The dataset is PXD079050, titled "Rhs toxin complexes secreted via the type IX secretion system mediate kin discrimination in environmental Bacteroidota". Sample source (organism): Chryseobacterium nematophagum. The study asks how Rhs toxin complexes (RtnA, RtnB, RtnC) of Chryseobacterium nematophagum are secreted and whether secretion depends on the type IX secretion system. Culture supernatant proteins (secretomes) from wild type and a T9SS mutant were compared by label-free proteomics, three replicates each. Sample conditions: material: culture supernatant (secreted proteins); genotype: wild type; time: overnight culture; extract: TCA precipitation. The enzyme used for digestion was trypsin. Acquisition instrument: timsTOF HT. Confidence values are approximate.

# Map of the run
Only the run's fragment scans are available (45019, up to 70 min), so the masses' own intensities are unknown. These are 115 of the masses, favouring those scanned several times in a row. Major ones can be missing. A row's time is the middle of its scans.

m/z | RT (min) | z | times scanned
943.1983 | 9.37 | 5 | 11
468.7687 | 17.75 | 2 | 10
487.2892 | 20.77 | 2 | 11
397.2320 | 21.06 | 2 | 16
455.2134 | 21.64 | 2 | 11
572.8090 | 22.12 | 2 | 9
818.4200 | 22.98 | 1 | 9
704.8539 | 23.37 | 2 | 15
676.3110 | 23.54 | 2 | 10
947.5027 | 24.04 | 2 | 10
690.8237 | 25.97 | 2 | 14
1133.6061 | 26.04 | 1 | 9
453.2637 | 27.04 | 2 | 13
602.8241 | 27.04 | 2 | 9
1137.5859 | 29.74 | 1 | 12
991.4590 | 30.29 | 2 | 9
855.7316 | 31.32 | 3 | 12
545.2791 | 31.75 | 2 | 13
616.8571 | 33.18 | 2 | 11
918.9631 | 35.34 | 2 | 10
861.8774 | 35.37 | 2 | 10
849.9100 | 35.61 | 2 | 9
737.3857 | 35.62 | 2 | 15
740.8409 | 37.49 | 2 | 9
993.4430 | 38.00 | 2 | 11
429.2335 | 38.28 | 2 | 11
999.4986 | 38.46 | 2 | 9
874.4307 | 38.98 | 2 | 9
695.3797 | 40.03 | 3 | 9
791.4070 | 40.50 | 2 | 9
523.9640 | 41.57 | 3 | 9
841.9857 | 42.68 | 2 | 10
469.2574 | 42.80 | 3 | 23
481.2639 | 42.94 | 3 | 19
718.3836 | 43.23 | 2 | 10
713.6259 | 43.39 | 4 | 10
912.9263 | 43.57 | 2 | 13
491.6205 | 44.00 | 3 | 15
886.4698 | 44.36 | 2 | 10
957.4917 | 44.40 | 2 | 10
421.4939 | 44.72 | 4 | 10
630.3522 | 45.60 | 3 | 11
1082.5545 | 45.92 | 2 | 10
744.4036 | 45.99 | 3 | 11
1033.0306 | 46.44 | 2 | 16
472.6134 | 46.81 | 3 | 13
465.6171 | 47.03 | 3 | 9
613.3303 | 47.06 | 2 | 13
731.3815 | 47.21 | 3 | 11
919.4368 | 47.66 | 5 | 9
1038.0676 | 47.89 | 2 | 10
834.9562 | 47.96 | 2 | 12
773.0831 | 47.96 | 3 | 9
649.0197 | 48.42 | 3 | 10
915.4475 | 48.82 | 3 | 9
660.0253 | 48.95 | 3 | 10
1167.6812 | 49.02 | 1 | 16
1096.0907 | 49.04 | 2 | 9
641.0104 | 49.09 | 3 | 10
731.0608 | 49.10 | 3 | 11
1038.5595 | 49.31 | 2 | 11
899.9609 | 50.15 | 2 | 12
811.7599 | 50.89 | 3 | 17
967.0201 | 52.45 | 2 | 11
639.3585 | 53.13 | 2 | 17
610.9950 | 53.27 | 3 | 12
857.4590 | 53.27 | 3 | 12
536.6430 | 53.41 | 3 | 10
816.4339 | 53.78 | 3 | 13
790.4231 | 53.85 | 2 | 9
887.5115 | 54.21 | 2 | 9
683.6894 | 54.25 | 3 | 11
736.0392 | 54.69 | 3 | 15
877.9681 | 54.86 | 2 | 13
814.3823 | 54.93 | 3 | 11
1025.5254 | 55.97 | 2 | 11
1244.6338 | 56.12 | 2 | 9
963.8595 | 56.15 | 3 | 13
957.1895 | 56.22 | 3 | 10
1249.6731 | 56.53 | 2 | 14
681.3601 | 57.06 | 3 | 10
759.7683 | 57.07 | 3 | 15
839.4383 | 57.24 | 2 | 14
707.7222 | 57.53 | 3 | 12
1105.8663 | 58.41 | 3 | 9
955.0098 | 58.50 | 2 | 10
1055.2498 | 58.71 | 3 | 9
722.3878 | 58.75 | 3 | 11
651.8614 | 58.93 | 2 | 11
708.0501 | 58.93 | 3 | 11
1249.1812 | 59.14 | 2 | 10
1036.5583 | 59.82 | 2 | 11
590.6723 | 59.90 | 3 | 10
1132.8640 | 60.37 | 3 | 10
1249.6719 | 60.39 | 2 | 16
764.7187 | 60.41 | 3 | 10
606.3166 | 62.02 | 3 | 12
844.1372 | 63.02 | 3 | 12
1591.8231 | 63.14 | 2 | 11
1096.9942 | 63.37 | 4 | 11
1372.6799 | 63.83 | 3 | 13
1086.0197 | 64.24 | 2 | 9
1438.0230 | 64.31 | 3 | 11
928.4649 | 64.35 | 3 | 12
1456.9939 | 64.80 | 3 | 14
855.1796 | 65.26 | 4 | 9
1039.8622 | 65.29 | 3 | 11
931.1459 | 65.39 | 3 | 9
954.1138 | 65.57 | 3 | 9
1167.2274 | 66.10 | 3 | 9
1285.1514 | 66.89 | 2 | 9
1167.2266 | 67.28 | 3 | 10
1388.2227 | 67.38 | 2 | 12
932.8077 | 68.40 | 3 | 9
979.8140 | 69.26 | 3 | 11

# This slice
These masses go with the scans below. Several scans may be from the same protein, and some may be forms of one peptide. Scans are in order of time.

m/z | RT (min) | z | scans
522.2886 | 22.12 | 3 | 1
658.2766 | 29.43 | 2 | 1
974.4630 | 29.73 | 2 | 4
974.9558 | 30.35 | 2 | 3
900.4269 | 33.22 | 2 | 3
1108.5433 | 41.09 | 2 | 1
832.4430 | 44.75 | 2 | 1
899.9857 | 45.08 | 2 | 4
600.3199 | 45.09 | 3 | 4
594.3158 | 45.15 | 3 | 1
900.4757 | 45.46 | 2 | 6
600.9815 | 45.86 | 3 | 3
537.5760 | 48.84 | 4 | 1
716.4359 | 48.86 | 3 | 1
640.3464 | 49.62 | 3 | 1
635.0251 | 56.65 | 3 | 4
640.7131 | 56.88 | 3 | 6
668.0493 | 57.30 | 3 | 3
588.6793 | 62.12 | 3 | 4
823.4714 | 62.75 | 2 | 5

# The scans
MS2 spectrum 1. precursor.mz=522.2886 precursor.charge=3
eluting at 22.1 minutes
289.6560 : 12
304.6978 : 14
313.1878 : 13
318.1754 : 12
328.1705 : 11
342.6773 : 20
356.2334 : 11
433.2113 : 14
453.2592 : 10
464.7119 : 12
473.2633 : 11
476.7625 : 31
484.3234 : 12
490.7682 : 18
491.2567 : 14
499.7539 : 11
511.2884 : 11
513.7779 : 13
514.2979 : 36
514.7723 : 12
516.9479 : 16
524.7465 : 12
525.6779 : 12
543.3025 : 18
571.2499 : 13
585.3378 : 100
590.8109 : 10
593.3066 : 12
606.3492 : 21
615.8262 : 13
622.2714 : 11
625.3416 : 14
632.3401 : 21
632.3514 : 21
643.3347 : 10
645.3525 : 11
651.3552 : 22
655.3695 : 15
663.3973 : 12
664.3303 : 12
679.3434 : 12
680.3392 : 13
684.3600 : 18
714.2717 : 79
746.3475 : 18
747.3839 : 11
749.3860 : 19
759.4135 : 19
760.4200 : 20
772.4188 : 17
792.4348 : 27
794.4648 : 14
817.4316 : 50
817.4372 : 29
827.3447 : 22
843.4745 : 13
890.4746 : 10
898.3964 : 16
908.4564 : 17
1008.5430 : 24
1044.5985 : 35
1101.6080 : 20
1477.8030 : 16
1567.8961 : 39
Peak identities: 318.1754 = y3 +NGK; 514.2979 = y5 +PV; 585.3378 = y6 +A; 908.4564 = y9 +DAH; 632.3401 = y12 2+ +NKI; 1477.8030 = y14 +TI; 772.4188 = b7; 490.7682 = b9 2+ +AH; 615.8262 = b12-NH3 2+
Best hit: STINKIDAHAPVNGK
Chance of being right: 0.99
Protein: Serine hydrolase (D1632_05160, A0A3M7LEA2)

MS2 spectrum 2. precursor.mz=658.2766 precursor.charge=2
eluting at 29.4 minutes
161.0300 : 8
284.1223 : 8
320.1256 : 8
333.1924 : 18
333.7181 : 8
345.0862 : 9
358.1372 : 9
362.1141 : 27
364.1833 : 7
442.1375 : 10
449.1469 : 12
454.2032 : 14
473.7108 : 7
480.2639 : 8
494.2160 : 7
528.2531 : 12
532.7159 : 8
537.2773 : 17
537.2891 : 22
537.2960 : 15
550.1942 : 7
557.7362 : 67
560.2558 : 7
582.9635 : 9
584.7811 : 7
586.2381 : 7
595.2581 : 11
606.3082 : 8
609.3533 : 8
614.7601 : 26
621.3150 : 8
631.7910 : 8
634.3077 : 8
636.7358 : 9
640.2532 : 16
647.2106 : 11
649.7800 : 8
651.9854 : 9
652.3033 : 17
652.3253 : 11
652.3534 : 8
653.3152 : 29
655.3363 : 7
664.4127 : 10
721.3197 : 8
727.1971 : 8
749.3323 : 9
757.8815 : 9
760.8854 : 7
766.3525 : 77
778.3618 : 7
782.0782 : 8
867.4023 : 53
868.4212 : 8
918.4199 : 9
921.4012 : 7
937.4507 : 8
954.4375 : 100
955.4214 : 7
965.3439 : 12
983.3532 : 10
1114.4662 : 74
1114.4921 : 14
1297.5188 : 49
Peak identities: 333.1924 = y2 +WK; 480.2639 = y3 +F; 537.2773 = y4 +G; 652.3033 = y5 +N(deam); 766.3525 = y6 +N; 867.4023 = y7 +T; 954.4375 = y8 +S; 1114.4662 = y9 +C(cam); 557.7362 = y9 2+; 614.7601 = y10 2+ +N; 362.1141 = b3 +SNC(cam); 449.1469 = b4 +S; 550.1942 = b5 +T; 983.3532 = b9; 749.3323 = y6-NH3; 345.0862 = b3-NH3; 647.2106 = b6-NH3; 965.3439 = b9-H2O; 320.1256 = int N(deam)GF
Best hit: SNC(cam)STNN(deam)GFWK
Chance of being right: 0.95
Protein: T9SS C-terminal target domain-containing protein (D1632_04245, A0A3M7LGH3)

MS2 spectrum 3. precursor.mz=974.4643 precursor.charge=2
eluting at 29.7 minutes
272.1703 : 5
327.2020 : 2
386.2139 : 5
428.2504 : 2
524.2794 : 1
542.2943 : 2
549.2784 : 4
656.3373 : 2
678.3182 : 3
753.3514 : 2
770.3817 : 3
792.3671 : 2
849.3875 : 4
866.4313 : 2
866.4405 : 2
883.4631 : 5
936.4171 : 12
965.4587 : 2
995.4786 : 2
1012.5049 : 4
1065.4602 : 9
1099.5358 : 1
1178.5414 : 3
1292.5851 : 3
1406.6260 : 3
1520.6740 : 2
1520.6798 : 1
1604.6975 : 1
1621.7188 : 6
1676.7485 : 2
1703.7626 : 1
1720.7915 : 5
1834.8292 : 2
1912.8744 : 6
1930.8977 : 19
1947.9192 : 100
Peak identities: 272.1703 = y2 +PR; 386.2139 = y3 +N; 549.2784 = y4 +Y; 678.3182 = y5 +E; 792.3671 = y6 +N; 849.3875 = y7 +G; 936.4171 = y8 +S; 1065.4602 = y9 +E; 1178.5414 = y10 +L; 1292.5851 = y11 +N; 1406.6260 = y12 +N; 1520.6740 = y13 +N; 1621.7188 = y14 +T; 1720.7915 = y15 +V; 1834.8292 = y16 +N; 327.2020 = b3 +INV; 428.2504 = b4 +T; 542.2943 = b5 +N; 656.3373 = b6 +N; 770.3817 = b7 +N; 883.4631 = b8 +L; 1012.5049 = b9 +E; 1099.5358 = b10 +S; 1676.7485 = b15; 1604.6975 = y14-NH3; 1703.7626 = y15-NH3; 524.2794 = b5-H2O; 753.3514 = b7-NH3; 866.4405 = b8-NH3; 995.4786 = b9-NH3; 965.4587 = parent-H2O 2+; 1947.9192 = parent
Best hit: INVTNNNLESGNEYNPR
Chance of being right: 0.99
Protein: T9SS C-terminal target domain-containing protein (D1632_04245, A0A3M7LGH3)

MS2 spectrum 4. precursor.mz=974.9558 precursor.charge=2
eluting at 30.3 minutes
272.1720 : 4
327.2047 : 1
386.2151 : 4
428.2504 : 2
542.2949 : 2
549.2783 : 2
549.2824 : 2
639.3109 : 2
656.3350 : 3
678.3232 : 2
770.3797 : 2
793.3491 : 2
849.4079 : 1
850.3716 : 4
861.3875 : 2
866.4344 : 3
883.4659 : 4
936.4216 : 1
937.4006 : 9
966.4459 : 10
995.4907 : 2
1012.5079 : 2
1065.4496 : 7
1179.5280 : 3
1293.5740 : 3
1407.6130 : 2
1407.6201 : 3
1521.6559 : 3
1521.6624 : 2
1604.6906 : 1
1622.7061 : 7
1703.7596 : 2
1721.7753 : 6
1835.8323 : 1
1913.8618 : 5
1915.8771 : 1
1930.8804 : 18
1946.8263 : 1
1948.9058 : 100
Against scan 3, this peptide measures about 0.98 Da heavier. The peaks in common include scan 3's b6, b7, b8, b9, y2, y3, y4 and y5. Moved by the same mass: scan 3's y6 to 793.3491, y7 to 850.3716, y8 to 937.4006, y10 to 1179.5280, y11 to 1293.5740.
Peak identities: 272.1720 = y2 +PR; 386.2151 = y3 +N; 549.2783 = y4 +Y; 678.3232 = y5 +E; 793.3491 = y6 +N(deam); 850.3716 = y7 +G; 937.4006 = y8 +S; 1179.5280 = y10 +LE; 1293.5740 = y11 +N; 1407.6130 = y12 +N; 1521.6559 = y13 +N; 1622.7061 = y14 +T; 1721.7753 = y15 +V; 861.3875 = y15 2+; 1835.8323 = y16 +N; 327.2047 = b3 +INV; 428.2504 = b4 +T; 542.2949 = b5 +N; 656.3350 = b6 +N; 770.3797 = b7 +N; 883.4659 = b8 +L; 1012.5079 = b9 +E; 1604.6906 = y14-H2O; 1703.7596 = y15-H2O; 639.3109 = b6-NH3; 866.4344 = b8-NH3; 995.4907 = b9-NH3; 966.4459 = parent-NH3 2+; 1948.9058 = parent
Best hit: INVTNNNLESGN(deam)EYNPR
Chance of being right: 0.99
Protein: T9SS C-terminal target domain-containing protein (D1632_04245, A0A3M7LGH3)

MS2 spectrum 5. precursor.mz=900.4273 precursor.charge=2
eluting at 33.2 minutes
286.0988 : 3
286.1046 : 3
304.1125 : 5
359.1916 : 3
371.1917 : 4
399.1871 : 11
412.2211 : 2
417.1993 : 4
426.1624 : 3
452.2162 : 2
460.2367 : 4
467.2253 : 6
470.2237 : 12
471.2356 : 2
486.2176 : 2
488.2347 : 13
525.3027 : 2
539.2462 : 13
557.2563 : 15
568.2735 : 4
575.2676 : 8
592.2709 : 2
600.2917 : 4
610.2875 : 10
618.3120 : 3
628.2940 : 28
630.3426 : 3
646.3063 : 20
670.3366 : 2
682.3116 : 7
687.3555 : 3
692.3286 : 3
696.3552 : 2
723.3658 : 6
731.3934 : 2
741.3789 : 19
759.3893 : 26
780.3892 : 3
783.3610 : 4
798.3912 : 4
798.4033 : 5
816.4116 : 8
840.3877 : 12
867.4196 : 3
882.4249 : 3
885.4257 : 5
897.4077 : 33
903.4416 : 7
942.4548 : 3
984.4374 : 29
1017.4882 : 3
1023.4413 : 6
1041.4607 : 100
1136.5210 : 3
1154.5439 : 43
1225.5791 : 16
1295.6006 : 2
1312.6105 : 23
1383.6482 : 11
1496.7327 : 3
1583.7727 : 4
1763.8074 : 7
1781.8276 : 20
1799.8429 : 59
Peak identities: 467.2253 = y3 +YER; 568.2735 = y4 +T; 682.3116 = y5 +N; 783.3610 = y6 +T; 840.3877 = y7 +G; 897.4077 = y8 +G; 984.4374 = y9 +S; 1041.4607 = y10 +G; 1154.5439 = y11 +L; 1225.5791 = y12 +A; 1312.6105 = y13 +S; 1383.6482 = y14 +A; 692.3286 = y14 2+; 1496.7327 = y15 +L; 1583.7727 = y16 +S; 304.1125 = b3 +ESS; 417.1993 = b4 +L; 488.2347 = b5 +A; 575.2676 = b6 +S; 646.3063 = b7 +A; 759.3893 = b8 +L; 816.4116 = b9 +G; 903.4416 = b10 +S; 1017.4882 = b12 +GG; 1023.4413 = y10-H2O; 286.1046 = b3-H2O; 399.1871 = b4-H2O; 470.2237 = b5-H2O; 557.2563 = b6-H2O; 628.2940 = b7-H2O; 741.3789 = b8-H2O; 798.4033 = b9-H2O; 885.4257 = b10-H2O; 942.4548 = b11-H2O; 460.2367 = a5; 618.3120 = a7; 731.3934 = a8; 1799.8429 = parent; 359.1916 = int SSLA
Best hit: ESSLASALGSGGTNTYER
Chance of being right: 0.99
Protein: T9SS C-terminal target domain-containing protein (D1632_04245, A0A3M7LGH3)

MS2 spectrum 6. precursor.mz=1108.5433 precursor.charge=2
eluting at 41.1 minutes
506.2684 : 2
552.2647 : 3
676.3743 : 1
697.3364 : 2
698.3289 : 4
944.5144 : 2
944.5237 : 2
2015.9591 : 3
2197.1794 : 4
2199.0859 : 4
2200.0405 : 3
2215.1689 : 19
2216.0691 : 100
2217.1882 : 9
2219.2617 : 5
Peak identities: 676.3743 = y7; 2015.9591 = y19; 698.3289 = b6; 552.2647 = b5-H2O; 2216.0691 = parent
Best hit: SLHTMQPMDDATLVGIASNSK
Chance of being right: 0.60
Protein: Serine hydrolase (D1632_05160, A0A3M7LEA2), if the peptide is right

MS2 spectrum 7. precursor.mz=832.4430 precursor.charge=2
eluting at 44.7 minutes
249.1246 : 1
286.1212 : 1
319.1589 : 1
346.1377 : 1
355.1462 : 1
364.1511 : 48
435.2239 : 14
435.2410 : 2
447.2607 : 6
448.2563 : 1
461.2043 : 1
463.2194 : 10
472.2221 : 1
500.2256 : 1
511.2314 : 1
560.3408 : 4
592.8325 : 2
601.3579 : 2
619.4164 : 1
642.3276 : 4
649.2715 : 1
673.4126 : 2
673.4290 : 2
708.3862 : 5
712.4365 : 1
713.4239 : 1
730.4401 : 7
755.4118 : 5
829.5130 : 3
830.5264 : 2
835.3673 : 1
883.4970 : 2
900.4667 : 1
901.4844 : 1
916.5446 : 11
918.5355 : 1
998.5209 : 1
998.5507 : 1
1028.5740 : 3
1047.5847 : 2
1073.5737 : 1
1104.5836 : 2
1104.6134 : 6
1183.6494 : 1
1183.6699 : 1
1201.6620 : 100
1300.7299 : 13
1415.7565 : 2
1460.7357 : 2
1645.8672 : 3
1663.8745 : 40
Peak identities: 319.1589 = y3 +DGK; 447.2607 = y4 +K; 560.3408 = y5 +I; 673.4290 = y6 +I; 730.4401 = y7 +G; 829.5130 = y8 +V; 916.5446 = y9 +S; 1047.5847 = y10 +M; 1104.6134 = y11 +G; 1201.6620 = y12 +P; 1300.7299 = y13 +V; 1415.7565 = y14 +D; 708.3862 = y14 2+; 249.1246 = b2 +TF; 364.1511 = b3 +D; 463.2194 = b4 +V; 835.3673 = b8; 1460.7357 = b14; 712.4365 = y7-H2O; 713.4239 = y7-NH3; 1183.6494 = y12-H2O; 592.8325 = y12-NH3 2+; 346.1377 = b3-H2O; 435.2239 = a4; 1663.8745 = parent; 286.1212 = int PGM; 472.2221 = int PGMSV
Best hit: TFDVPGMSVGIIKDGK
Chance of being right: 0.99
Protein: Serine hydrolase (D1632_05160, A0A3M7LEA2)

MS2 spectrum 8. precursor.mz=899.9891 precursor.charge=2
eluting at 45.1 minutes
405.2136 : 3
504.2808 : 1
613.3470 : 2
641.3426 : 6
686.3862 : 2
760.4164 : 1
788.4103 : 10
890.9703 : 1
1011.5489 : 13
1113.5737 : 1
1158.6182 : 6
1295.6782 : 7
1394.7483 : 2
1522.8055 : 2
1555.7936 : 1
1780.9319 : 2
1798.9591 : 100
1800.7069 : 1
Peak identities: 686.3862 = y6; 1011.5489 = y9 +PID; 1158.6182 = y10 +F; 1295.6782 = y11 +H; 1394.7483 = y12 +V; 1522.8055 = y13 +Q; 405.2136 = b3 +IYQ; 504.2808 = b4 +V; 641.3426 = b5 +H; 788.4103 = b6 +F; 1113.5737 = b9 +PID; 1555.7936 = b13; 613.3470 = a5; 760.4164 = a6; 890.9703 = parent-H2O 2+; 1798.9591 = parent
Best hit: IYQVHFPIDISNQPK
Chance of being right: 0.99
Protein: T9SS C-terminal target domain-containing protein (D1632_04245, A0A3M7LGH3)

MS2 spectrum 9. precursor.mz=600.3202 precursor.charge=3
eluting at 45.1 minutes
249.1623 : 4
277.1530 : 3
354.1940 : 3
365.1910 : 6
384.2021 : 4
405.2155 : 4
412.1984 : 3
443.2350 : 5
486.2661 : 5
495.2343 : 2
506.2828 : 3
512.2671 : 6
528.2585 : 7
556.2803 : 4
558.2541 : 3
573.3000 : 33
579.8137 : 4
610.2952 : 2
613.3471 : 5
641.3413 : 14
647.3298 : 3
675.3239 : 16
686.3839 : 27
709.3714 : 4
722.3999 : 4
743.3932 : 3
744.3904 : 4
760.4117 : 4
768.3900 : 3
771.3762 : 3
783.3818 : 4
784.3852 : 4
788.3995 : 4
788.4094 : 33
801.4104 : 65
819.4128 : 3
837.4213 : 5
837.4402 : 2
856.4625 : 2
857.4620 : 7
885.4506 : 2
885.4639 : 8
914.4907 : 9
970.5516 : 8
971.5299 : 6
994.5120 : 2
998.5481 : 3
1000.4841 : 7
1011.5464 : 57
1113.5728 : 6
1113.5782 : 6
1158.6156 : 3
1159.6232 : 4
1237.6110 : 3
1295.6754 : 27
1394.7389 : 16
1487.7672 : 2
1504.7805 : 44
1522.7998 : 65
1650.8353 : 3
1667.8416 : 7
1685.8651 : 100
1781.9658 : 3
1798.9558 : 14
The same neutral mass as scan 8, in a different charge state and at about the same time. Shared peaks include scan 8's b6, b9, y6, y9, y10, y11, y12 and y13.
Peak identities: 486.2661 = y4; 573.3000 = y5 +S; 686.3839 = y6 +I; 801.4104 = y7 +D; 914.4907 = y8 +I; 1011.5464 = y9 +P; 506.2828 = y9 2+; 1158.6156 = y10 +F; 579.8137 = y10 2+; 1295.6754 = y11 +H; 1394.7389 = y12 +V; 1522.7998 = y13 +Q; 1685.8651 = y14 +Y; 277.1530 = b2 +IY; 405.2155 = b3 +Q; 641.3413 = b5 +VH; 788.4094 = b6 +F; 885.4639 = b7 +P; 443.2350 = b7 2+; 998.5481 = b8 +I; 1113.5728 = b9 +D; 784.3852 = y7-NH3; 994.5120 = y9-NH3; 1504.7805 = y13-H2O; 1667.8416 = y14-H2O; 771.3762 = b6-NH3; 249.1623 = a2; 613.3471 = a5; 760.4117 = a6; 857.4620 = a7; 970.5516 = a8; 1798.9558 = parent; 365.1910 = int QVH; 384.2021 = int VHF; 528.2585 = int YQVH; 1159.6232 = y10 M+1
Best hit: IYQVHFPIDISNQPK
Chance of being right: 0.99
Protein: T9SS C-terminal target domain-containing protein (D1632_04245, A0A3M7LGH3)

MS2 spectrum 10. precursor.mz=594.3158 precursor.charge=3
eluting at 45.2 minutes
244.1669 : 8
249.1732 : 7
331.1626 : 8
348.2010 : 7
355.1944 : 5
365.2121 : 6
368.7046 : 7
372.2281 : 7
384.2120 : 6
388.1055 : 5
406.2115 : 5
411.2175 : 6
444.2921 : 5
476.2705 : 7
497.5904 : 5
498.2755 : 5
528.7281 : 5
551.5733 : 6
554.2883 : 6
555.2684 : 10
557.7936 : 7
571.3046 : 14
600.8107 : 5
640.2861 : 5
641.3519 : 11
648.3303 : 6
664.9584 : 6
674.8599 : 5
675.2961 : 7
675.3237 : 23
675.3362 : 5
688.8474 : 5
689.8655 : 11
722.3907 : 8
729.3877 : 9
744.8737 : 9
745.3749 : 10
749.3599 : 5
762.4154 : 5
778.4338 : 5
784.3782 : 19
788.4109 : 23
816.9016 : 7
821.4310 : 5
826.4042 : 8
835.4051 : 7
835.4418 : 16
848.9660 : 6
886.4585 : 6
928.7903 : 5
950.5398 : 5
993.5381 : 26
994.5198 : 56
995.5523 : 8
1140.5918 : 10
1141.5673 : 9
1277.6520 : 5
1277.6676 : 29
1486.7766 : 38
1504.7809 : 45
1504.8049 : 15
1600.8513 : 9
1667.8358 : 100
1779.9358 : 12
Peak identities: 244.1669 = y2 +PK; 372.2281 = y3 +Q; 993.5381 = y9; 1140.5918 = y10 +F; 1277.6676 = y11 +H; 1504.7809 = y13 +QV; 1667.8358 = y14 +Y; 641.3519 = b5; 788.4109 = b6 +F; 648.3303 = b11 2+; 355.1944 = y3-NH3; 1486.7766 = y13-H2O
Best hit: IYQVHFPIDIS(-h2o)NQPK
Chance of being right: 0.45
Close rivals: IYQVHFPID(-h2o)ISNQPK (confidence 0.35)
These differ only in where the modification sits.
Protein: T9SS C-terminal target domain-containing protein (D1632_04245, A0A3M7LGH3)

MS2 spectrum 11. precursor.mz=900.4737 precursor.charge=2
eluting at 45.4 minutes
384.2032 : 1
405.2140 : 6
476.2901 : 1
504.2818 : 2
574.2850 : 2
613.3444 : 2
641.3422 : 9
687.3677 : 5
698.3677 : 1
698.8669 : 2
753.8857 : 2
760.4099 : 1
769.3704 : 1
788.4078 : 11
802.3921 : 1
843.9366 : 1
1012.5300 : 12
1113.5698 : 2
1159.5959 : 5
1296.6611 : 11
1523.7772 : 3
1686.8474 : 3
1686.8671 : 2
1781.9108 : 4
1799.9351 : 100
Relative to scan 8, this peptide measures about 0.97 Da heavier. Shared peaks include that scan's b3, b4, b5, b6 and b9. Moved by the same mass: scan 8's y6 to 687.3677, y9 to 1012.5300, y10 to 1159.5959, y11 to 1296.6611, y13 to 1523.7772.
Peak identities: 574.2850 = y5; 687.3677 = y6 +I; 802.3921 = y7 +D; 1012.5300 = y9 +PI; 1159.5959 = y10 +F; 1296.6611 = y11 +H; 698.3677 = y12 2+ +V; 1523.7772 = y13 +Q; 1686.8474 = y14 +Y; 843.9366 = y14 2+; 405.2140 = b3 +IYQ; 504.2818 = b4 +V; 641.3422 = b5 +H; 788.4078 = b6 +F; 1113.5698 = b9 +PID; 753.8857 = y13-NH3 2+; 476.2901 = a4; 613.3444 = a5; 760.4099 = a6; 1799.9351 = parent; 384.2032 = int VHF; 698.8669 = y12 2+ M+1
Best hit: IYQVHFPIDISNQ(deam)PK
Chance of being right: 0.60
Close rivals: IYQVHFPIDISN(deam)QPK (confidence 0.35)
These differ only in where the modification sits.
Protein: T9SS C-terminal target domain-containing protein (D1632_04245, A0A3M7LGH3)

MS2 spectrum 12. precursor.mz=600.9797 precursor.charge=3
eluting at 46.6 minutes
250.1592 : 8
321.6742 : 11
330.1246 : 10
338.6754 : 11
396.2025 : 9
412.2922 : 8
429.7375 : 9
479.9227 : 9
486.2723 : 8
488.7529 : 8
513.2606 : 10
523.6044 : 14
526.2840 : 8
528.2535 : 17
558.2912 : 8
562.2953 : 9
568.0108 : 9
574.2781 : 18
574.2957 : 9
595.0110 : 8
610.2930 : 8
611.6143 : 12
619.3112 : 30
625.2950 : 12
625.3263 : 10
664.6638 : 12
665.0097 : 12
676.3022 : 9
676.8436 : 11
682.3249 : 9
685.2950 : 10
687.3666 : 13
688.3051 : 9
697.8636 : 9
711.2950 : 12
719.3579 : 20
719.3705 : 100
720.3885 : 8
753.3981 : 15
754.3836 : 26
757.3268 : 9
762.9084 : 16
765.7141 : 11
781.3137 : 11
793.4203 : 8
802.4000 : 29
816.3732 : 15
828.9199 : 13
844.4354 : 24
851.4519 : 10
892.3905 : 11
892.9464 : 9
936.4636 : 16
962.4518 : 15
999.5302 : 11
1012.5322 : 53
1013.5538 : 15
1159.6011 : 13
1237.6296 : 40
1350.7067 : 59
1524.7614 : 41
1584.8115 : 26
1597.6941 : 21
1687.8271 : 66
Peak identities: 574.2781 = y5; 687.3666 = y6 +I; 802.4000 = y7 +D; 1012.5322 = y9 +PI; 1159.6011 = y10 +F; 1524.7614 = y13 +Q(deam)VH; 1687.8271 = y14 +Y; 844.4354 = y14 2+; 999.5302 = b8; 754.3836 = y13-NH3 2+; 625.2950 = b5-NH3; 526.2840 = int PIDIS
Best hit: IYQ(deam)VHFPIDISNQ(deam)PK
Chance of being right: 0.50
Close rivals: IYQ(deam)VHFPIDISN(deam)QPK (confidence 0.40)
These differ only in where the modification sits.
Protein: T9SS C-terminal target domain-containing protein (D1632_04245, A0A3M7LGH3)

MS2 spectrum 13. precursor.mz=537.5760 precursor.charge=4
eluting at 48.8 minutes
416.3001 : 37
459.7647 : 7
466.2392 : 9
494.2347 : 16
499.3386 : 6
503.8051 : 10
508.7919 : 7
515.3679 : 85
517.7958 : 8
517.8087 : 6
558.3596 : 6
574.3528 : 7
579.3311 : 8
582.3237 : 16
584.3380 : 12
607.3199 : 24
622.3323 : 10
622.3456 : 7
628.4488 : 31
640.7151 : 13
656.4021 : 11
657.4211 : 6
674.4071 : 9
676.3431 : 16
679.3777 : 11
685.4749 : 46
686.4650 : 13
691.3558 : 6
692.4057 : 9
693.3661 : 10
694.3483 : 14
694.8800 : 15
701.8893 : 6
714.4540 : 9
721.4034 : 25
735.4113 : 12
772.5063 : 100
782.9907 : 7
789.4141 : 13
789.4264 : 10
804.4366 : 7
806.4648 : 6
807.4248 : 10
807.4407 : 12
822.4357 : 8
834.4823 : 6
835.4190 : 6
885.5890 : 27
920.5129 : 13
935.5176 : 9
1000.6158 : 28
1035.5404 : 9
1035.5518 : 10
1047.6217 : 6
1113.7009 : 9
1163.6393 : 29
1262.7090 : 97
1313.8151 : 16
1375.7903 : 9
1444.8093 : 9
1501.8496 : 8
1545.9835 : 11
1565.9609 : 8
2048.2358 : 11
Peak identities: 416.3001 = y3 +IKR; 515.3679 = y4 +V; 628.4488 = y5 +I; 685.4749 = y6 +G; 772.5063 = y7 +S; 885.5890 = y8 +L; 1000.6158 = y9 +D; 1113.7009 = y10 +L; 1313.8151 = y12 +SI; 657.4211 = y12 2+; 640.7151 = y17 3+; 2048.2358 = y18 +K; 584.3380 = b5; 721.4034 = b6 +H; 834.4823 = b7 +I; 517.8087 = b9 2+ +SI; 574.3528 = b10 2+ +L; 1262.7090 = b11 +D; 1375.7903 = b12 +L; 508.7919 = b9-H2O 2+; 1444.8093 = b13-H2O; 1501.8496 = b14-H2O; 466.2392 = int QHIS; 494.2347 = int DIQH
Best hit: VKDIQHISILDLSGIVIKR
Chance of being right: 0.99
Protein: T9SS C-terminal target domain-containing protein (D1632_04245, A0A3M7LGH3)

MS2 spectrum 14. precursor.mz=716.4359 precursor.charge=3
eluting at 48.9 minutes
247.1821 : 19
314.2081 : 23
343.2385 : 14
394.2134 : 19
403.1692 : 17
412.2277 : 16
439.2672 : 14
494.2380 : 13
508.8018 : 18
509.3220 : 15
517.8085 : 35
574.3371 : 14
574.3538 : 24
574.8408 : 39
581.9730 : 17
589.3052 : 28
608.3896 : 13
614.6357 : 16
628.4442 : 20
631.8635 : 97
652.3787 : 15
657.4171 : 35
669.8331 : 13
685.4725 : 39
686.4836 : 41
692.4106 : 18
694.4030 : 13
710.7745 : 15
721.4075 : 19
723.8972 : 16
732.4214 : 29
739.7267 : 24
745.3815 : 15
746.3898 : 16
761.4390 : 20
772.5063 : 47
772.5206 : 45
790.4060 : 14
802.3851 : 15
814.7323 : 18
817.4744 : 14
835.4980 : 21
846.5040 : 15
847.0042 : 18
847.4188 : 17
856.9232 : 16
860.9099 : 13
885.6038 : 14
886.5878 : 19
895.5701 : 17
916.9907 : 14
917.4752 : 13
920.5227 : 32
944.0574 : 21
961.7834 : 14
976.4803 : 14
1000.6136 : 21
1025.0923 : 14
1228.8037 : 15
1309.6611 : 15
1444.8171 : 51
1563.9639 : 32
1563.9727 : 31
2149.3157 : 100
The same neutral mass as scan 13, at another charge and at about the same time. The peaks in common include that scan's b6, b9 2+, y5, y6, y7, y8, y9 and y12 2+.
Peak identities: 628.4442 = y5; 685.4725 = y6 +G; 343.2385 = y6 2+; 772.5063 = y7 +S; 885.6038 = y8 +L; 1000.6136 = y9 +D; 657.4171 = y12 2+ +SIL; 1563.9639 = y14 +HI; 846.5040 = y15 2+ +Q; 721.4075 = b6; 517.8085 = b9 2+ +ISI; 574.3371 = b10 2+ +L; 631.8635 = b11 2+ +D; 508.8018 = b9-H2O 2+; 1444.8171 = b13-H2O; 314.2081 = int ISI; 494.2380 = int DIQH; 847.0042 = y15 2+ M+1
Best hit: VKDIQHISILDLSGIVIKR
Chance of being right: 0.99
Protein: T9SS C-terminal target domain-containing protein (D1632_04245, A0A3M7LGH3)

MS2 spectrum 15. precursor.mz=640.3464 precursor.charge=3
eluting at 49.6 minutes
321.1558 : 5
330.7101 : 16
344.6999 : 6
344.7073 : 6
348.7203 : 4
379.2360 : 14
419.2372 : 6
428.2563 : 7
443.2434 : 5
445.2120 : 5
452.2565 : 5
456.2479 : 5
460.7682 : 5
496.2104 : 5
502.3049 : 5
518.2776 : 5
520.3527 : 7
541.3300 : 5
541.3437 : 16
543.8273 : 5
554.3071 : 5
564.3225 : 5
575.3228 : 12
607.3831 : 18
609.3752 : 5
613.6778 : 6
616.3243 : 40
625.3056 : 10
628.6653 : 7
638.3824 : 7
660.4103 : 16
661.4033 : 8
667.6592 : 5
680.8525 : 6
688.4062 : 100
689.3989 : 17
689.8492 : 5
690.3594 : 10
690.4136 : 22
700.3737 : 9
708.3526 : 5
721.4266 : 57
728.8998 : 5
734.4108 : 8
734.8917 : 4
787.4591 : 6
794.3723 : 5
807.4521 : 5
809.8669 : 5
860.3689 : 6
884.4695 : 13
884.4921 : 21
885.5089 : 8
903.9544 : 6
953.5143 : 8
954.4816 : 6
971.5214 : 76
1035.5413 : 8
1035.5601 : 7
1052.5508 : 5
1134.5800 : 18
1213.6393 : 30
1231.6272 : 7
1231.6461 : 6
Peak identities: 520.3527 = y4; 607.3831 = y5 +S; 721.4266 = y6 +N; 884.4921 = y7 +Y; 971.5214 = y8 +S; 1134.5800 = y9 +Y; 1231.6272 = y10 +P; 616.3243 = y10 2+; 689.8492 = y11 2+ +F; 428.2563 = b4; 541.3300 = b5 +L; 688.4062 = b6 +F; 344.7073 = b6 2+; 1035.5601 = b9 +PYS; 518.2776 = b9 2+; 953.5143 = y8-H2O; 954.4816 = y8-NH3; 1213.6393 = y10-H2O; 680.8525 = y11-H2O 2+; 660.4103 = a6
Best hit: LKGELFPYSYNSFIIK
Chance of being right: 0.99
Protein: Serine hydrolase (D1632_05160, A0A3M7LEA2)

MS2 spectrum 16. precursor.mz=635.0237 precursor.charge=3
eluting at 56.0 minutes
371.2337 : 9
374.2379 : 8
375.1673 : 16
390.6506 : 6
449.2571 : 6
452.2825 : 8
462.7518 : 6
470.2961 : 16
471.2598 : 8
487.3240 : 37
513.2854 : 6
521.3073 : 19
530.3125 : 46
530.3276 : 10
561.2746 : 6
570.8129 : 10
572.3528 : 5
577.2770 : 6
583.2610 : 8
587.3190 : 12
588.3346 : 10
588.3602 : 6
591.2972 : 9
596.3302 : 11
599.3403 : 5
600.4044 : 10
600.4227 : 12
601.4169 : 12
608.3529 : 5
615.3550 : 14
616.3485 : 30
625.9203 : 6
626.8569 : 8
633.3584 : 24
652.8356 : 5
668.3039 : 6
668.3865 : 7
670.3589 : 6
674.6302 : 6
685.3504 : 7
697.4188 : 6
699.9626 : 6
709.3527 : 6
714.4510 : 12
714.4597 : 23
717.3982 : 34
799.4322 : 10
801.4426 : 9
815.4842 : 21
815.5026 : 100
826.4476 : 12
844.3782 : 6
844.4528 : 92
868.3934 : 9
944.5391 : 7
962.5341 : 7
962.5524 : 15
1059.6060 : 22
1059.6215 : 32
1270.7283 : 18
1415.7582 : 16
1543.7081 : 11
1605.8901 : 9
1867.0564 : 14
Peak identities: 374.2379 = y3 +NIK; 487.3240 = y4 +L; 600.4044 = y5 +I; 714.4510 = y6 +N; 815.5026 = y7 +T; 962.5524 = y8 +F; 1059.6215 = y9 +P; 530.3125 = y9 2+; 1270.7283 = y11 +PN; 717.3982 = y12 2+ +Y; 371.2337 = b3 +EKL; 470.2961 = b4 +V; 633.3584 = b5 +Y; 844.4528 = b7 +PN; 471.2598 = b8 2+ +P; 697.4188 = y6-NH3; 944.5391 = y8-H2O; 521.3073 = y9-H2O 2+; 626.8569 = y11-H2O 2+; 1415.7582 = y12-H2O; 452.2825 = b4-H2O; 615.3550 = b5-H2O; 826.4476 = b7-H2O; 462.7518 = b8-NH3 2+; 375.1673 = int YPN
Best hit: EKLVYPNPFTNILNIK
Chance of being right: 0.99
Protein: T9SS C-terminal target domain-containing protein (D1632_04245, A0A3M7LGH3)

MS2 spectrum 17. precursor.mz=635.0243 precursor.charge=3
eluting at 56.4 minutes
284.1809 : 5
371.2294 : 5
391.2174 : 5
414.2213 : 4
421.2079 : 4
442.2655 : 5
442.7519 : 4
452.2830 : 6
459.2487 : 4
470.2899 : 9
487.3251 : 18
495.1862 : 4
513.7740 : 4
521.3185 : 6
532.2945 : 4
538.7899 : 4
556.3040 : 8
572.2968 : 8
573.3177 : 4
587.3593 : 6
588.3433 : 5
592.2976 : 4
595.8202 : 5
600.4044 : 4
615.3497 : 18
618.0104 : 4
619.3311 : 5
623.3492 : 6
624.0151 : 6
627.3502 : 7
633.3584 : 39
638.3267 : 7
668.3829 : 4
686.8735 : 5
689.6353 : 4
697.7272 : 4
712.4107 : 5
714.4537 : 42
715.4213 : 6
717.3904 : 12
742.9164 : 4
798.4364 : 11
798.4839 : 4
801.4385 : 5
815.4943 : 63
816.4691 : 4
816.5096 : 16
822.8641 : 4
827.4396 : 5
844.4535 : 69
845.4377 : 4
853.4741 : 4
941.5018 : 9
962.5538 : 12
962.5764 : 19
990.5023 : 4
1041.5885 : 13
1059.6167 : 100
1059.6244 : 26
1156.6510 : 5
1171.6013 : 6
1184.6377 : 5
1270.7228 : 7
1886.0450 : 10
The same precursor as scan 16 and at about the same time. Recurring here: that scan's b7, y4, y5, y6, y7, y9, y11 and y12 2+.
Peak identities: 487.3251 = y4; 600.4044 = y5 +I; 714.4537 = y6 +N; 815.4943 = y7 +T; 962.5764 = y8 +F; 1059.6167 = y9 +P; 1270.7228 = y11 +PN; 717.3904 = y12 2+ +Y; 371.2294 = b3 +EKL; 470.2899 = b4 +V; 633.3584 = b5 +Y; 844.4535 = b7 +PN; 941.5018 = b8 +P; 798.4839 = y7-NH3; 1041.5885 = y9-H2O; 521.3185 = y9-H2O 2+; 1156.6510 = y10-NH3; 627.3502 = y11-NH3 2+; 452.2830 = b4-H2O; 615.3497 = b5-H2O; 712.4107 = b6-H2O; 827.4396 = b7-NH3; 414.2213 = b7-NH3 2+; 1171.6013 = b10-H2O; 442.2655 = int TNIL
Best hit: EKLVYPNPFTNILNIK
Chance of being right: 0.99
Protein: T9SS C-terminal target domain-containing protein (D1632_04245, A0A3M7LGH3)

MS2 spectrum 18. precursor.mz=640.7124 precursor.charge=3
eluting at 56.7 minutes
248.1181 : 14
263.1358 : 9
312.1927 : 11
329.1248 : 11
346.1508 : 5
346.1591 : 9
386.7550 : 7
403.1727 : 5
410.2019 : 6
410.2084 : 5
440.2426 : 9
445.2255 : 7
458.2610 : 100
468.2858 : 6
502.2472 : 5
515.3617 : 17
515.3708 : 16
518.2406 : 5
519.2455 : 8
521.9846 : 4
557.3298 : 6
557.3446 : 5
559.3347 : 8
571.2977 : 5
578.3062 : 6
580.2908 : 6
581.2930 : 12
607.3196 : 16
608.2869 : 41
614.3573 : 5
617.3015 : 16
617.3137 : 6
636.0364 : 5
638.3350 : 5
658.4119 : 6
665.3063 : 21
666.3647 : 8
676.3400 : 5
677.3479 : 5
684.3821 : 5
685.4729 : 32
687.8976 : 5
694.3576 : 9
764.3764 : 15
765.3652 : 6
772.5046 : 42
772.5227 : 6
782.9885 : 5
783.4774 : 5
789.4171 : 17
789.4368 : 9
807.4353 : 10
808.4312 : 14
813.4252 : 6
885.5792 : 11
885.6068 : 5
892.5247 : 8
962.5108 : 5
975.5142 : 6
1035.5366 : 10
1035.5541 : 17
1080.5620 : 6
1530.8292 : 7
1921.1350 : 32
Compared with scan 13, this peptide measures about 227.16 Da lighter. Recurring here: scan 13's y4, y6, y7 and y8. Moved by the same mass: scan 13's b7 to 607.3196 (b5 here), b11 to 1035.5541 (b9 here).
Peak identities: 515.3708 = y4; 685.4729 = y6 +GI; 772.5046 = y7 +S; 386.7550 = y7 2+; 885.5792 = y8 +L; 557.3446 = y10 2+ +LD; 607.3196 = b5; 694.3576 = b6 +S; 807.4353 = b7 +I; 1035.5541 = b9 +LD; 676.3400 = b6-H2O; 789.4171 = b7-H2O; 638.3350 = b12-NH3 2+
Best hit: DIQHISILDLSGIVIKR
Chance of being right: 0.90
Protein: T9SS C-terminal target domain-containing protein (D1632_04245, A0A3M7LGH3)

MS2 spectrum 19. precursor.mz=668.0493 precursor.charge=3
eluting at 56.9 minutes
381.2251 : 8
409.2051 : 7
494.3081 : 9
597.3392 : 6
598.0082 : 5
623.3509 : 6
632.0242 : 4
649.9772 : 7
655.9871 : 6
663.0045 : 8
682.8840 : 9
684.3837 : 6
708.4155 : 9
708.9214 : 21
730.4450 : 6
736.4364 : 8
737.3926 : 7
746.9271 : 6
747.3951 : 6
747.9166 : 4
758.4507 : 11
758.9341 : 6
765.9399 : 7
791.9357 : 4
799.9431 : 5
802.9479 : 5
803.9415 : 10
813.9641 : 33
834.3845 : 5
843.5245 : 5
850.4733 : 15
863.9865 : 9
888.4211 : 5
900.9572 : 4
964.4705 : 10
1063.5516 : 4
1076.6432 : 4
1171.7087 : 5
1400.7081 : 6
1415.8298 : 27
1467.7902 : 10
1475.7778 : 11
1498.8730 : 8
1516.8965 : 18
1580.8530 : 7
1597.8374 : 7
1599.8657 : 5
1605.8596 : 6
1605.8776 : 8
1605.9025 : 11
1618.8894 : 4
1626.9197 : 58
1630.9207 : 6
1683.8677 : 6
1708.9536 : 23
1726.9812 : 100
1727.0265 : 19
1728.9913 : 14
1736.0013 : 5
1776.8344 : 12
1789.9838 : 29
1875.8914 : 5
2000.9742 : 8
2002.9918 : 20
Peak identities: 730.4450 = y6; 843.5245 = y7 +L; 1171.7087 = y10 +TNI; 1415.8298 = y12 +PF; 708.4155 = y12 2+; 1626.9197 = y14 +PN; 813.9641 = y14 2+; 1789.9838 = y15 +Y
Best hit: LVYPNPFTNILNIKEVK
Chance of being right: 0.90
Protein: T9SS C-terminal target domain-containing protein (D1632_04245, A0A3M7LGH3)

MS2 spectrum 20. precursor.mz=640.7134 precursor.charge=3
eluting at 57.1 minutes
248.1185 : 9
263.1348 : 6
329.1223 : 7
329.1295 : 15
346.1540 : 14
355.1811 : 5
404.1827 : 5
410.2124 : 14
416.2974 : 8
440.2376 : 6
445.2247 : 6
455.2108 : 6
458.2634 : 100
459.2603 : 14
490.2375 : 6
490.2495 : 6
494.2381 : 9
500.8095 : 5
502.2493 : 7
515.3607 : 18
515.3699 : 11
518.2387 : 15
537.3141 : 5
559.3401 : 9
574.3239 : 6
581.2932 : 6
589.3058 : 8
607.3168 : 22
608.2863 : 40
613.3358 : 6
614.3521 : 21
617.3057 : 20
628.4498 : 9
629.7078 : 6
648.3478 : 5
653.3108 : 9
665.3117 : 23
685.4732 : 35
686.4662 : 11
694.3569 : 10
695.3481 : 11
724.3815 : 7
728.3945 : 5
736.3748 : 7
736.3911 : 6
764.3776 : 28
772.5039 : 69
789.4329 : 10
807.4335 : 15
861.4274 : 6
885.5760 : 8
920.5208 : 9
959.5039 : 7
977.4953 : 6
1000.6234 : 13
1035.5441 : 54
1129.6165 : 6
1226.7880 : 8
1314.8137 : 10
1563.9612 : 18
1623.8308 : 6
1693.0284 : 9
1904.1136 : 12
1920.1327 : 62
Same precursor as scan 18 and at about the same time. Shared peaks include scan 18's b5, b6, b7, b9, y4, y6, y7 and y8.
Peak identities: 416.2974 = y3 +IKR; 515.3699 = y4 +V; 628.4498 = y5 +I; 685.4732 = y6 +G; 772.5039 = y7 +S; 885.5760 = y8 +L; 1000.6234 = y9 +D; 500.8095 = y9 2+; 1226.7880 = y11 +IL; 1563.9612 = y14 +HIS; 494.2381 = b4; 607.3168 = b5 +I; 694.3569 = b6 +S; 807.4335 = b7 +I; 920.5208 = b8 +L; 1035.5441 = b9 +D; 589.3058 = b5-H2O; 789.4329 = b7-H2O; 1920.1327 = parent
Best hit: DIQHISILDLSGIVIKR
Chance of being right: 0.99
Protein: T9SS C-terminal target domain-containing protein (D1632_04245, A0A3M7LGH3)

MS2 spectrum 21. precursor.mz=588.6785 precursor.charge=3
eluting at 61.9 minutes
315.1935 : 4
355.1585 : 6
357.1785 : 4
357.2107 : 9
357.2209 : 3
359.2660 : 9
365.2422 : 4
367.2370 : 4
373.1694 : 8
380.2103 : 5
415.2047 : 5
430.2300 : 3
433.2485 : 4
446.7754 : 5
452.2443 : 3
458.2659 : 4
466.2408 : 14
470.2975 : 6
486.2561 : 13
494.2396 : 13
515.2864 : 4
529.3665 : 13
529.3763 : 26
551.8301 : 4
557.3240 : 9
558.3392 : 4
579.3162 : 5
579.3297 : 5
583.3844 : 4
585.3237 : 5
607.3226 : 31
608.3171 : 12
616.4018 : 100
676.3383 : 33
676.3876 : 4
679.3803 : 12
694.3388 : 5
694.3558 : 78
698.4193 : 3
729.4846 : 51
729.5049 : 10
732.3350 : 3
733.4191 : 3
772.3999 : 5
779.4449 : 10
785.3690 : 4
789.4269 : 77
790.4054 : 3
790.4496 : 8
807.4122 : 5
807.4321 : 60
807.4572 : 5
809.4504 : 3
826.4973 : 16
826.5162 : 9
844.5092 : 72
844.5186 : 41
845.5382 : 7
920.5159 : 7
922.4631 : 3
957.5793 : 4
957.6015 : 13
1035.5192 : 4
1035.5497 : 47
Compared with scan 18, this peptide measures about 156.10 Da lighter. The peaks in common include scan 18's b5, b6, b7 and b9. Shifted by that mass: scan 18's y4 to 359.2660 (y3 here), y6 to 529.3665 (y5 here), y7 to 616.4018 (y6 here), y8 to 729.4846 (y7 here).
Peak identities: 359.2660 = y3 +VIK; 529.3665 = y5 +GI; 616.4018 = y6 +S; 729.4846 = y7 +L; 365.2422 = y7 2+; 844.5092 = y8 +D; 957.6015 = y9 +L; 357.1785 = b3 +DIQ; 494.2396 = b4 +H; 607.3226 = b5 +I; 694.3558 = b6 +S; 807.4321 = b7 +I; 920.5159 = b8 +L; 1035.5497 = b9 +D; 809.4504 = b15 2+; 826.4973 = y8-H2O; 470.2975 = y9-H2O 2+; 676.3383 = b6-H2O; 789.4269 = b7-H2O; 790.4054 = b7-NH3; 452.2443 = b8-NH3 2+; 466.2408 = a4; 779.4449 = a7; 357.2107 = int SGIV; 373.1694 = int DLSG
Best hit: DIQHISILDLSGIVIK
Chance of being right: 0.99
Protein: T9SS C-terminal target domain-containing protein (D1632_04245, A0A3M7LGH3)

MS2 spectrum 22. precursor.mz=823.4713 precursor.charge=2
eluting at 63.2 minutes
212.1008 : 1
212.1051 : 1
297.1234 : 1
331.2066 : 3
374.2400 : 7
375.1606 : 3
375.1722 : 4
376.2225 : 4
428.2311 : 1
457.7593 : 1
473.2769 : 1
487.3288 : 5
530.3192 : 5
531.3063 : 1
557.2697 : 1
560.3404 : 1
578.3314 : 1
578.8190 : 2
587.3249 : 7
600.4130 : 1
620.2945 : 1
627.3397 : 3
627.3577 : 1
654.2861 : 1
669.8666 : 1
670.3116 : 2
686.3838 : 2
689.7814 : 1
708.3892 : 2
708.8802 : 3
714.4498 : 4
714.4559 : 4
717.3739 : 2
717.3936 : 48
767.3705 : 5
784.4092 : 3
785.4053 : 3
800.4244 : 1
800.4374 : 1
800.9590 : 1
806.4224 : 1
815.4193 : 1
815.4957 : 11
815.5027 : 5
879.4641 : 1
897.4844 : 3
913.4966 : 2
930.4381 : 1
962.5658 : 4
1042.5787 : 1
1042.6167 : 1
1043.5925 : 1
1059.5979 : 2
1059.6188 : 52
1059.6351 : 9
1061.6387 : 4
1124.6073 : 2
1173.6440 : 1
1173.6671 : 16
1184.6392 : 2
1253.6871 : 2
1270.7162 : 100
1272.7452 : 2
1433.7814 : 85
Compared with scan 16, the neutral mass is about 257.12 Da lighter. Recurring here: scan 16's y5, y6, y7, y8, y9, y9 2+, y11 and y12 2+. Shifted by that mass: scan 16's b7 to 587.3249 (b5 here).
Peak identities: 374.2400 = y3 +NIK; 487.3288 = y4 +L; 600.4130 = y5 +I; 714.4498 = y6 +N; 815.4957 = y7 +T; 962.5658 = y8 +F; 1059.6188 = y9 +P; 530.3192 = y9 2+; 1173.6671 = y10 +N; 1270.7162 = y11 +P; 1433.7814 = y12 +Y; 717.3936 = y12 2+; 376.2225 = b3 +LVY; 473.2769 = b4 +P; 587.3249 = b5 +N; 1042.5787 = y9-NH3; 578.3314 = y10-H2O 2+; 578.8190 = y10-NH3 2+; 1253.6871 = y11-NH3; 627.3397 = y11-NH3 2+; 708.3892 = y12-H2O 2+; 708.8802 = y12-NH3 2+; 212.1051 = int PN; 557.2697 = int PNPFT; 686.3838 = int PFTNIL
Best hit: LVYPNPFTNILNIK
Chance of being right: 0.99
Protein: T9SS C-terminal target domain-containing protein (D1632_04245, A0A3M7LGH3)

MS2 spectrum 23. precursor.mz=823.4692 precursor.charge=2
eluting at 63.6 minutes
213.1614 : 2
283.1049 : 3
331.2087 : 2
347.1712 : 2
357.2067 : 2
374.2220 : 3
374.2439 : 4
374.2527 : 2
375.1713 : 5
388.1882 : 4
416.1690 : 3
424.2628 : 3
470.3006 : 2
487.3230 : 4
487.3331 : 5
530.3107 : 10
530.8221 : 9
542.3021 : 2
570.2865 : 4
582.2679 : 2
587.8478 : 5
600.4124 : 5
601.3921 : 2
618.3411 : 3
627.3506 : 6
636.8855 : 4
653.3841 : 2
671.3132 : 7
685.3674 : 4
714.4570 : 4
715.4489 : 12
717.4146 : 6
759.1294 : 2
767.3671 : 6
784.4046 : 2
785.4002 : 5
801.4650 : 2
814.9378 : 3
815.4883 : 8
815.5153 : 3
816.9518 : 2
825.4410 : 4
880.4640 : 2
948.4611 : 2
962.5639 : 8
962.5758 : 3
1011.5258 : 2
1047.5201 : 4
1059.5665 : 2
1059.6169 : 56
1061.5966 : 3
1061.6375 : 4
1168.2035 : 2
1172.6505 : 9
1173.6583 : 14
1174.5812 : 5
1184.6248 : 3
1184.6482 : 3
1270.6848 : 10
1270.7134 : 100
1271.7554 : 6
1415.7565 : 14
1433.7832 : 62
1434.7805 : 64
The same precursor as scan 22 and at about the same time. Shared peaks include scan 22's y6, y7, y8, y9, y9 2+, y10, y11 and y12.
Peak identities: 374.2439 = y3 +NIK; 487.3230 = y4 +L; 600.4124 = y5 +I; 714.4570 = y6 +N; 815.4883 = y7 +T; 962.5639 = y8 +F; 1059.6169 = y9 +P; 530.3107 = y9 2+; 1173.6583 = y10 +N; 1270.7134 = y11 +P; 1433.7832 = y12 +Y; 213.1614 = b2 +LV; 357.2067 = y3-NH3; 470.3006 = y4-NH3; 627.3506 = y11-NH3 2+; 1415.7565 = y12-H2O; 570.2865 = b5-NH3; 671.3132 = int PNPFTN; 1434.7805 = y12 M+1
Best hit: LVYPNPFTNILNIK
Chance of being right: 0.99
Protein: T9SS C-terminal target domain-containing protein (D1632_04245, A0A3M7LGH3)

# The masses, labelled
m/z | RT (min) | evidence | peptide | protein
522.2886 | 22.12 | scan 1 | STINKIDAHAPVNGK | Serine hydrolase (A0A3M7LEA2)
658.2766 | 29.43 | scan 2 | SNC(cam)STNN(deam)GFWK | T9SS C-terminal target domain-containing protein (A0A3M7LGH3)
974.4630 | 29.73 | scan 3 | INVTNNNLESGNEYNPR | T9SS C-terminal target domain-containing protein (A0A3M7LGH3)
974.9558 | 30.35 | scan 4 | INVTNNNLESGN(deam)EYNPR | T9SS C-terminal target domain-containing protein (A0A3M7LGH3)
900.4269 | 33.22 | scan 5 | ESSLASALGSGGTNTYER | T9SS C-terminal target domain-containing protein (A0A3M7LGH3)
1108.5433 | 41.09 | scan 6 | SLHTMQPMDDATLVGIASNSK (uncertain) | Serine hydrolase (A0A3M7LEA2), if the peptide is right
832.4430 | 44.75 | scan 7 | TFDVPGMSVGIIKDGK | Serine hydrolase (A0A3M7LEA2)
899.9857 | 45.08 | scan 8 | IYQVHFPIDISNQPK | T9SS C-terminal target domain-containing protein (A0A3M7LGH3)
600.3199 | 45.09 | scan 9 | IYQVHFPIDISNQPK | T9SS C-terminal target domain-containing protein (A0A3M7LGH3)
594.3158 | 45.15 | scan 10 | IYQVHFPIDIS(-h2o)NQPK (site uncertain) | T9SS C-terminal target domain-containing protein (A0A3M7LGH3)
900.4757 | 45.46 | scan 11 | IYQVHFPIDISNQ(deam)PK (site uncertain) | T9SS C-terminal target domain-containing protein (A0A3M7LGH3)
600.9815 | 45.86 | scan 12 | IYQ(deam)VHFPIDISNQ(deam)PK (site uncertain) | T9SS C-terminal target domain-containing protein (A0A3M7LGH3)
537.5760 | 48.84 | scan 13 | VKDIQHISILDLSGIVIKR | T9SS C-terminal target domain-containing protein (A0A3M7LGH3)
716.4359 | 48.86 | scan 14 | VKDIQHISILDLSGIVIKR | T9SS C-terminal target domain-containing protein (A0A3M7LGH3)
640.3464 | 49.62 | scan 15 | LKGELFPYSYNSFIIK | Serine hydrolase (A0A3M7LEA2)
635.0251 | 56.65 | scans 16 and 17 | EKLVYPNPFTNILNIK | T9SS C-terminal target domain-containing protein (A0A3M7LGH3)
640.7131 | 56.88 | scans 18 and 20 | DIQHISILDLSGIVIKR | T9SS C-terminal target domain-containing protein (A0A3M7LGH3)
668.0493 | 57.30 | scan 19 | LVYPNPFTNILNIKEVK | T9SS C-terminal target domain-containing protein (A0A3M7LGH3)
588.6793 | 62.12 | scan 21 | DIQHISILDLSGIVIK | T9SS C-terminal target domain-containing protein (A0A3M7LGH3)
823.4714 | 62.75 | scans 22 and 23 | LVYPNPFTNILNIK | T9SS C-terminal target domain-containing protein (A0A3M7LGH3)

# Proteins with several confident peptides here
- Scans 1, 7 and 15: 3 peptides of Serine hydrolase (D1632_05160, A0A3M7LEA2). These scans cover residues 36-51, 220-234 and 451-466 of its 514 residues. Scan 6 may belong here too.
- Scans 2, 3, 4, 5, 8, 9, 10, 11, 12, 13, 14, 16, 17, 18, 19, 20, 21, 22 and 23: 10 peptides of T9SS C-terminal target domain-containing protein (D1632_04245, A0A3M7LGH3). These scans cover residues 180-211, 315-325, 406-423 and 484-519 of its 556 residues.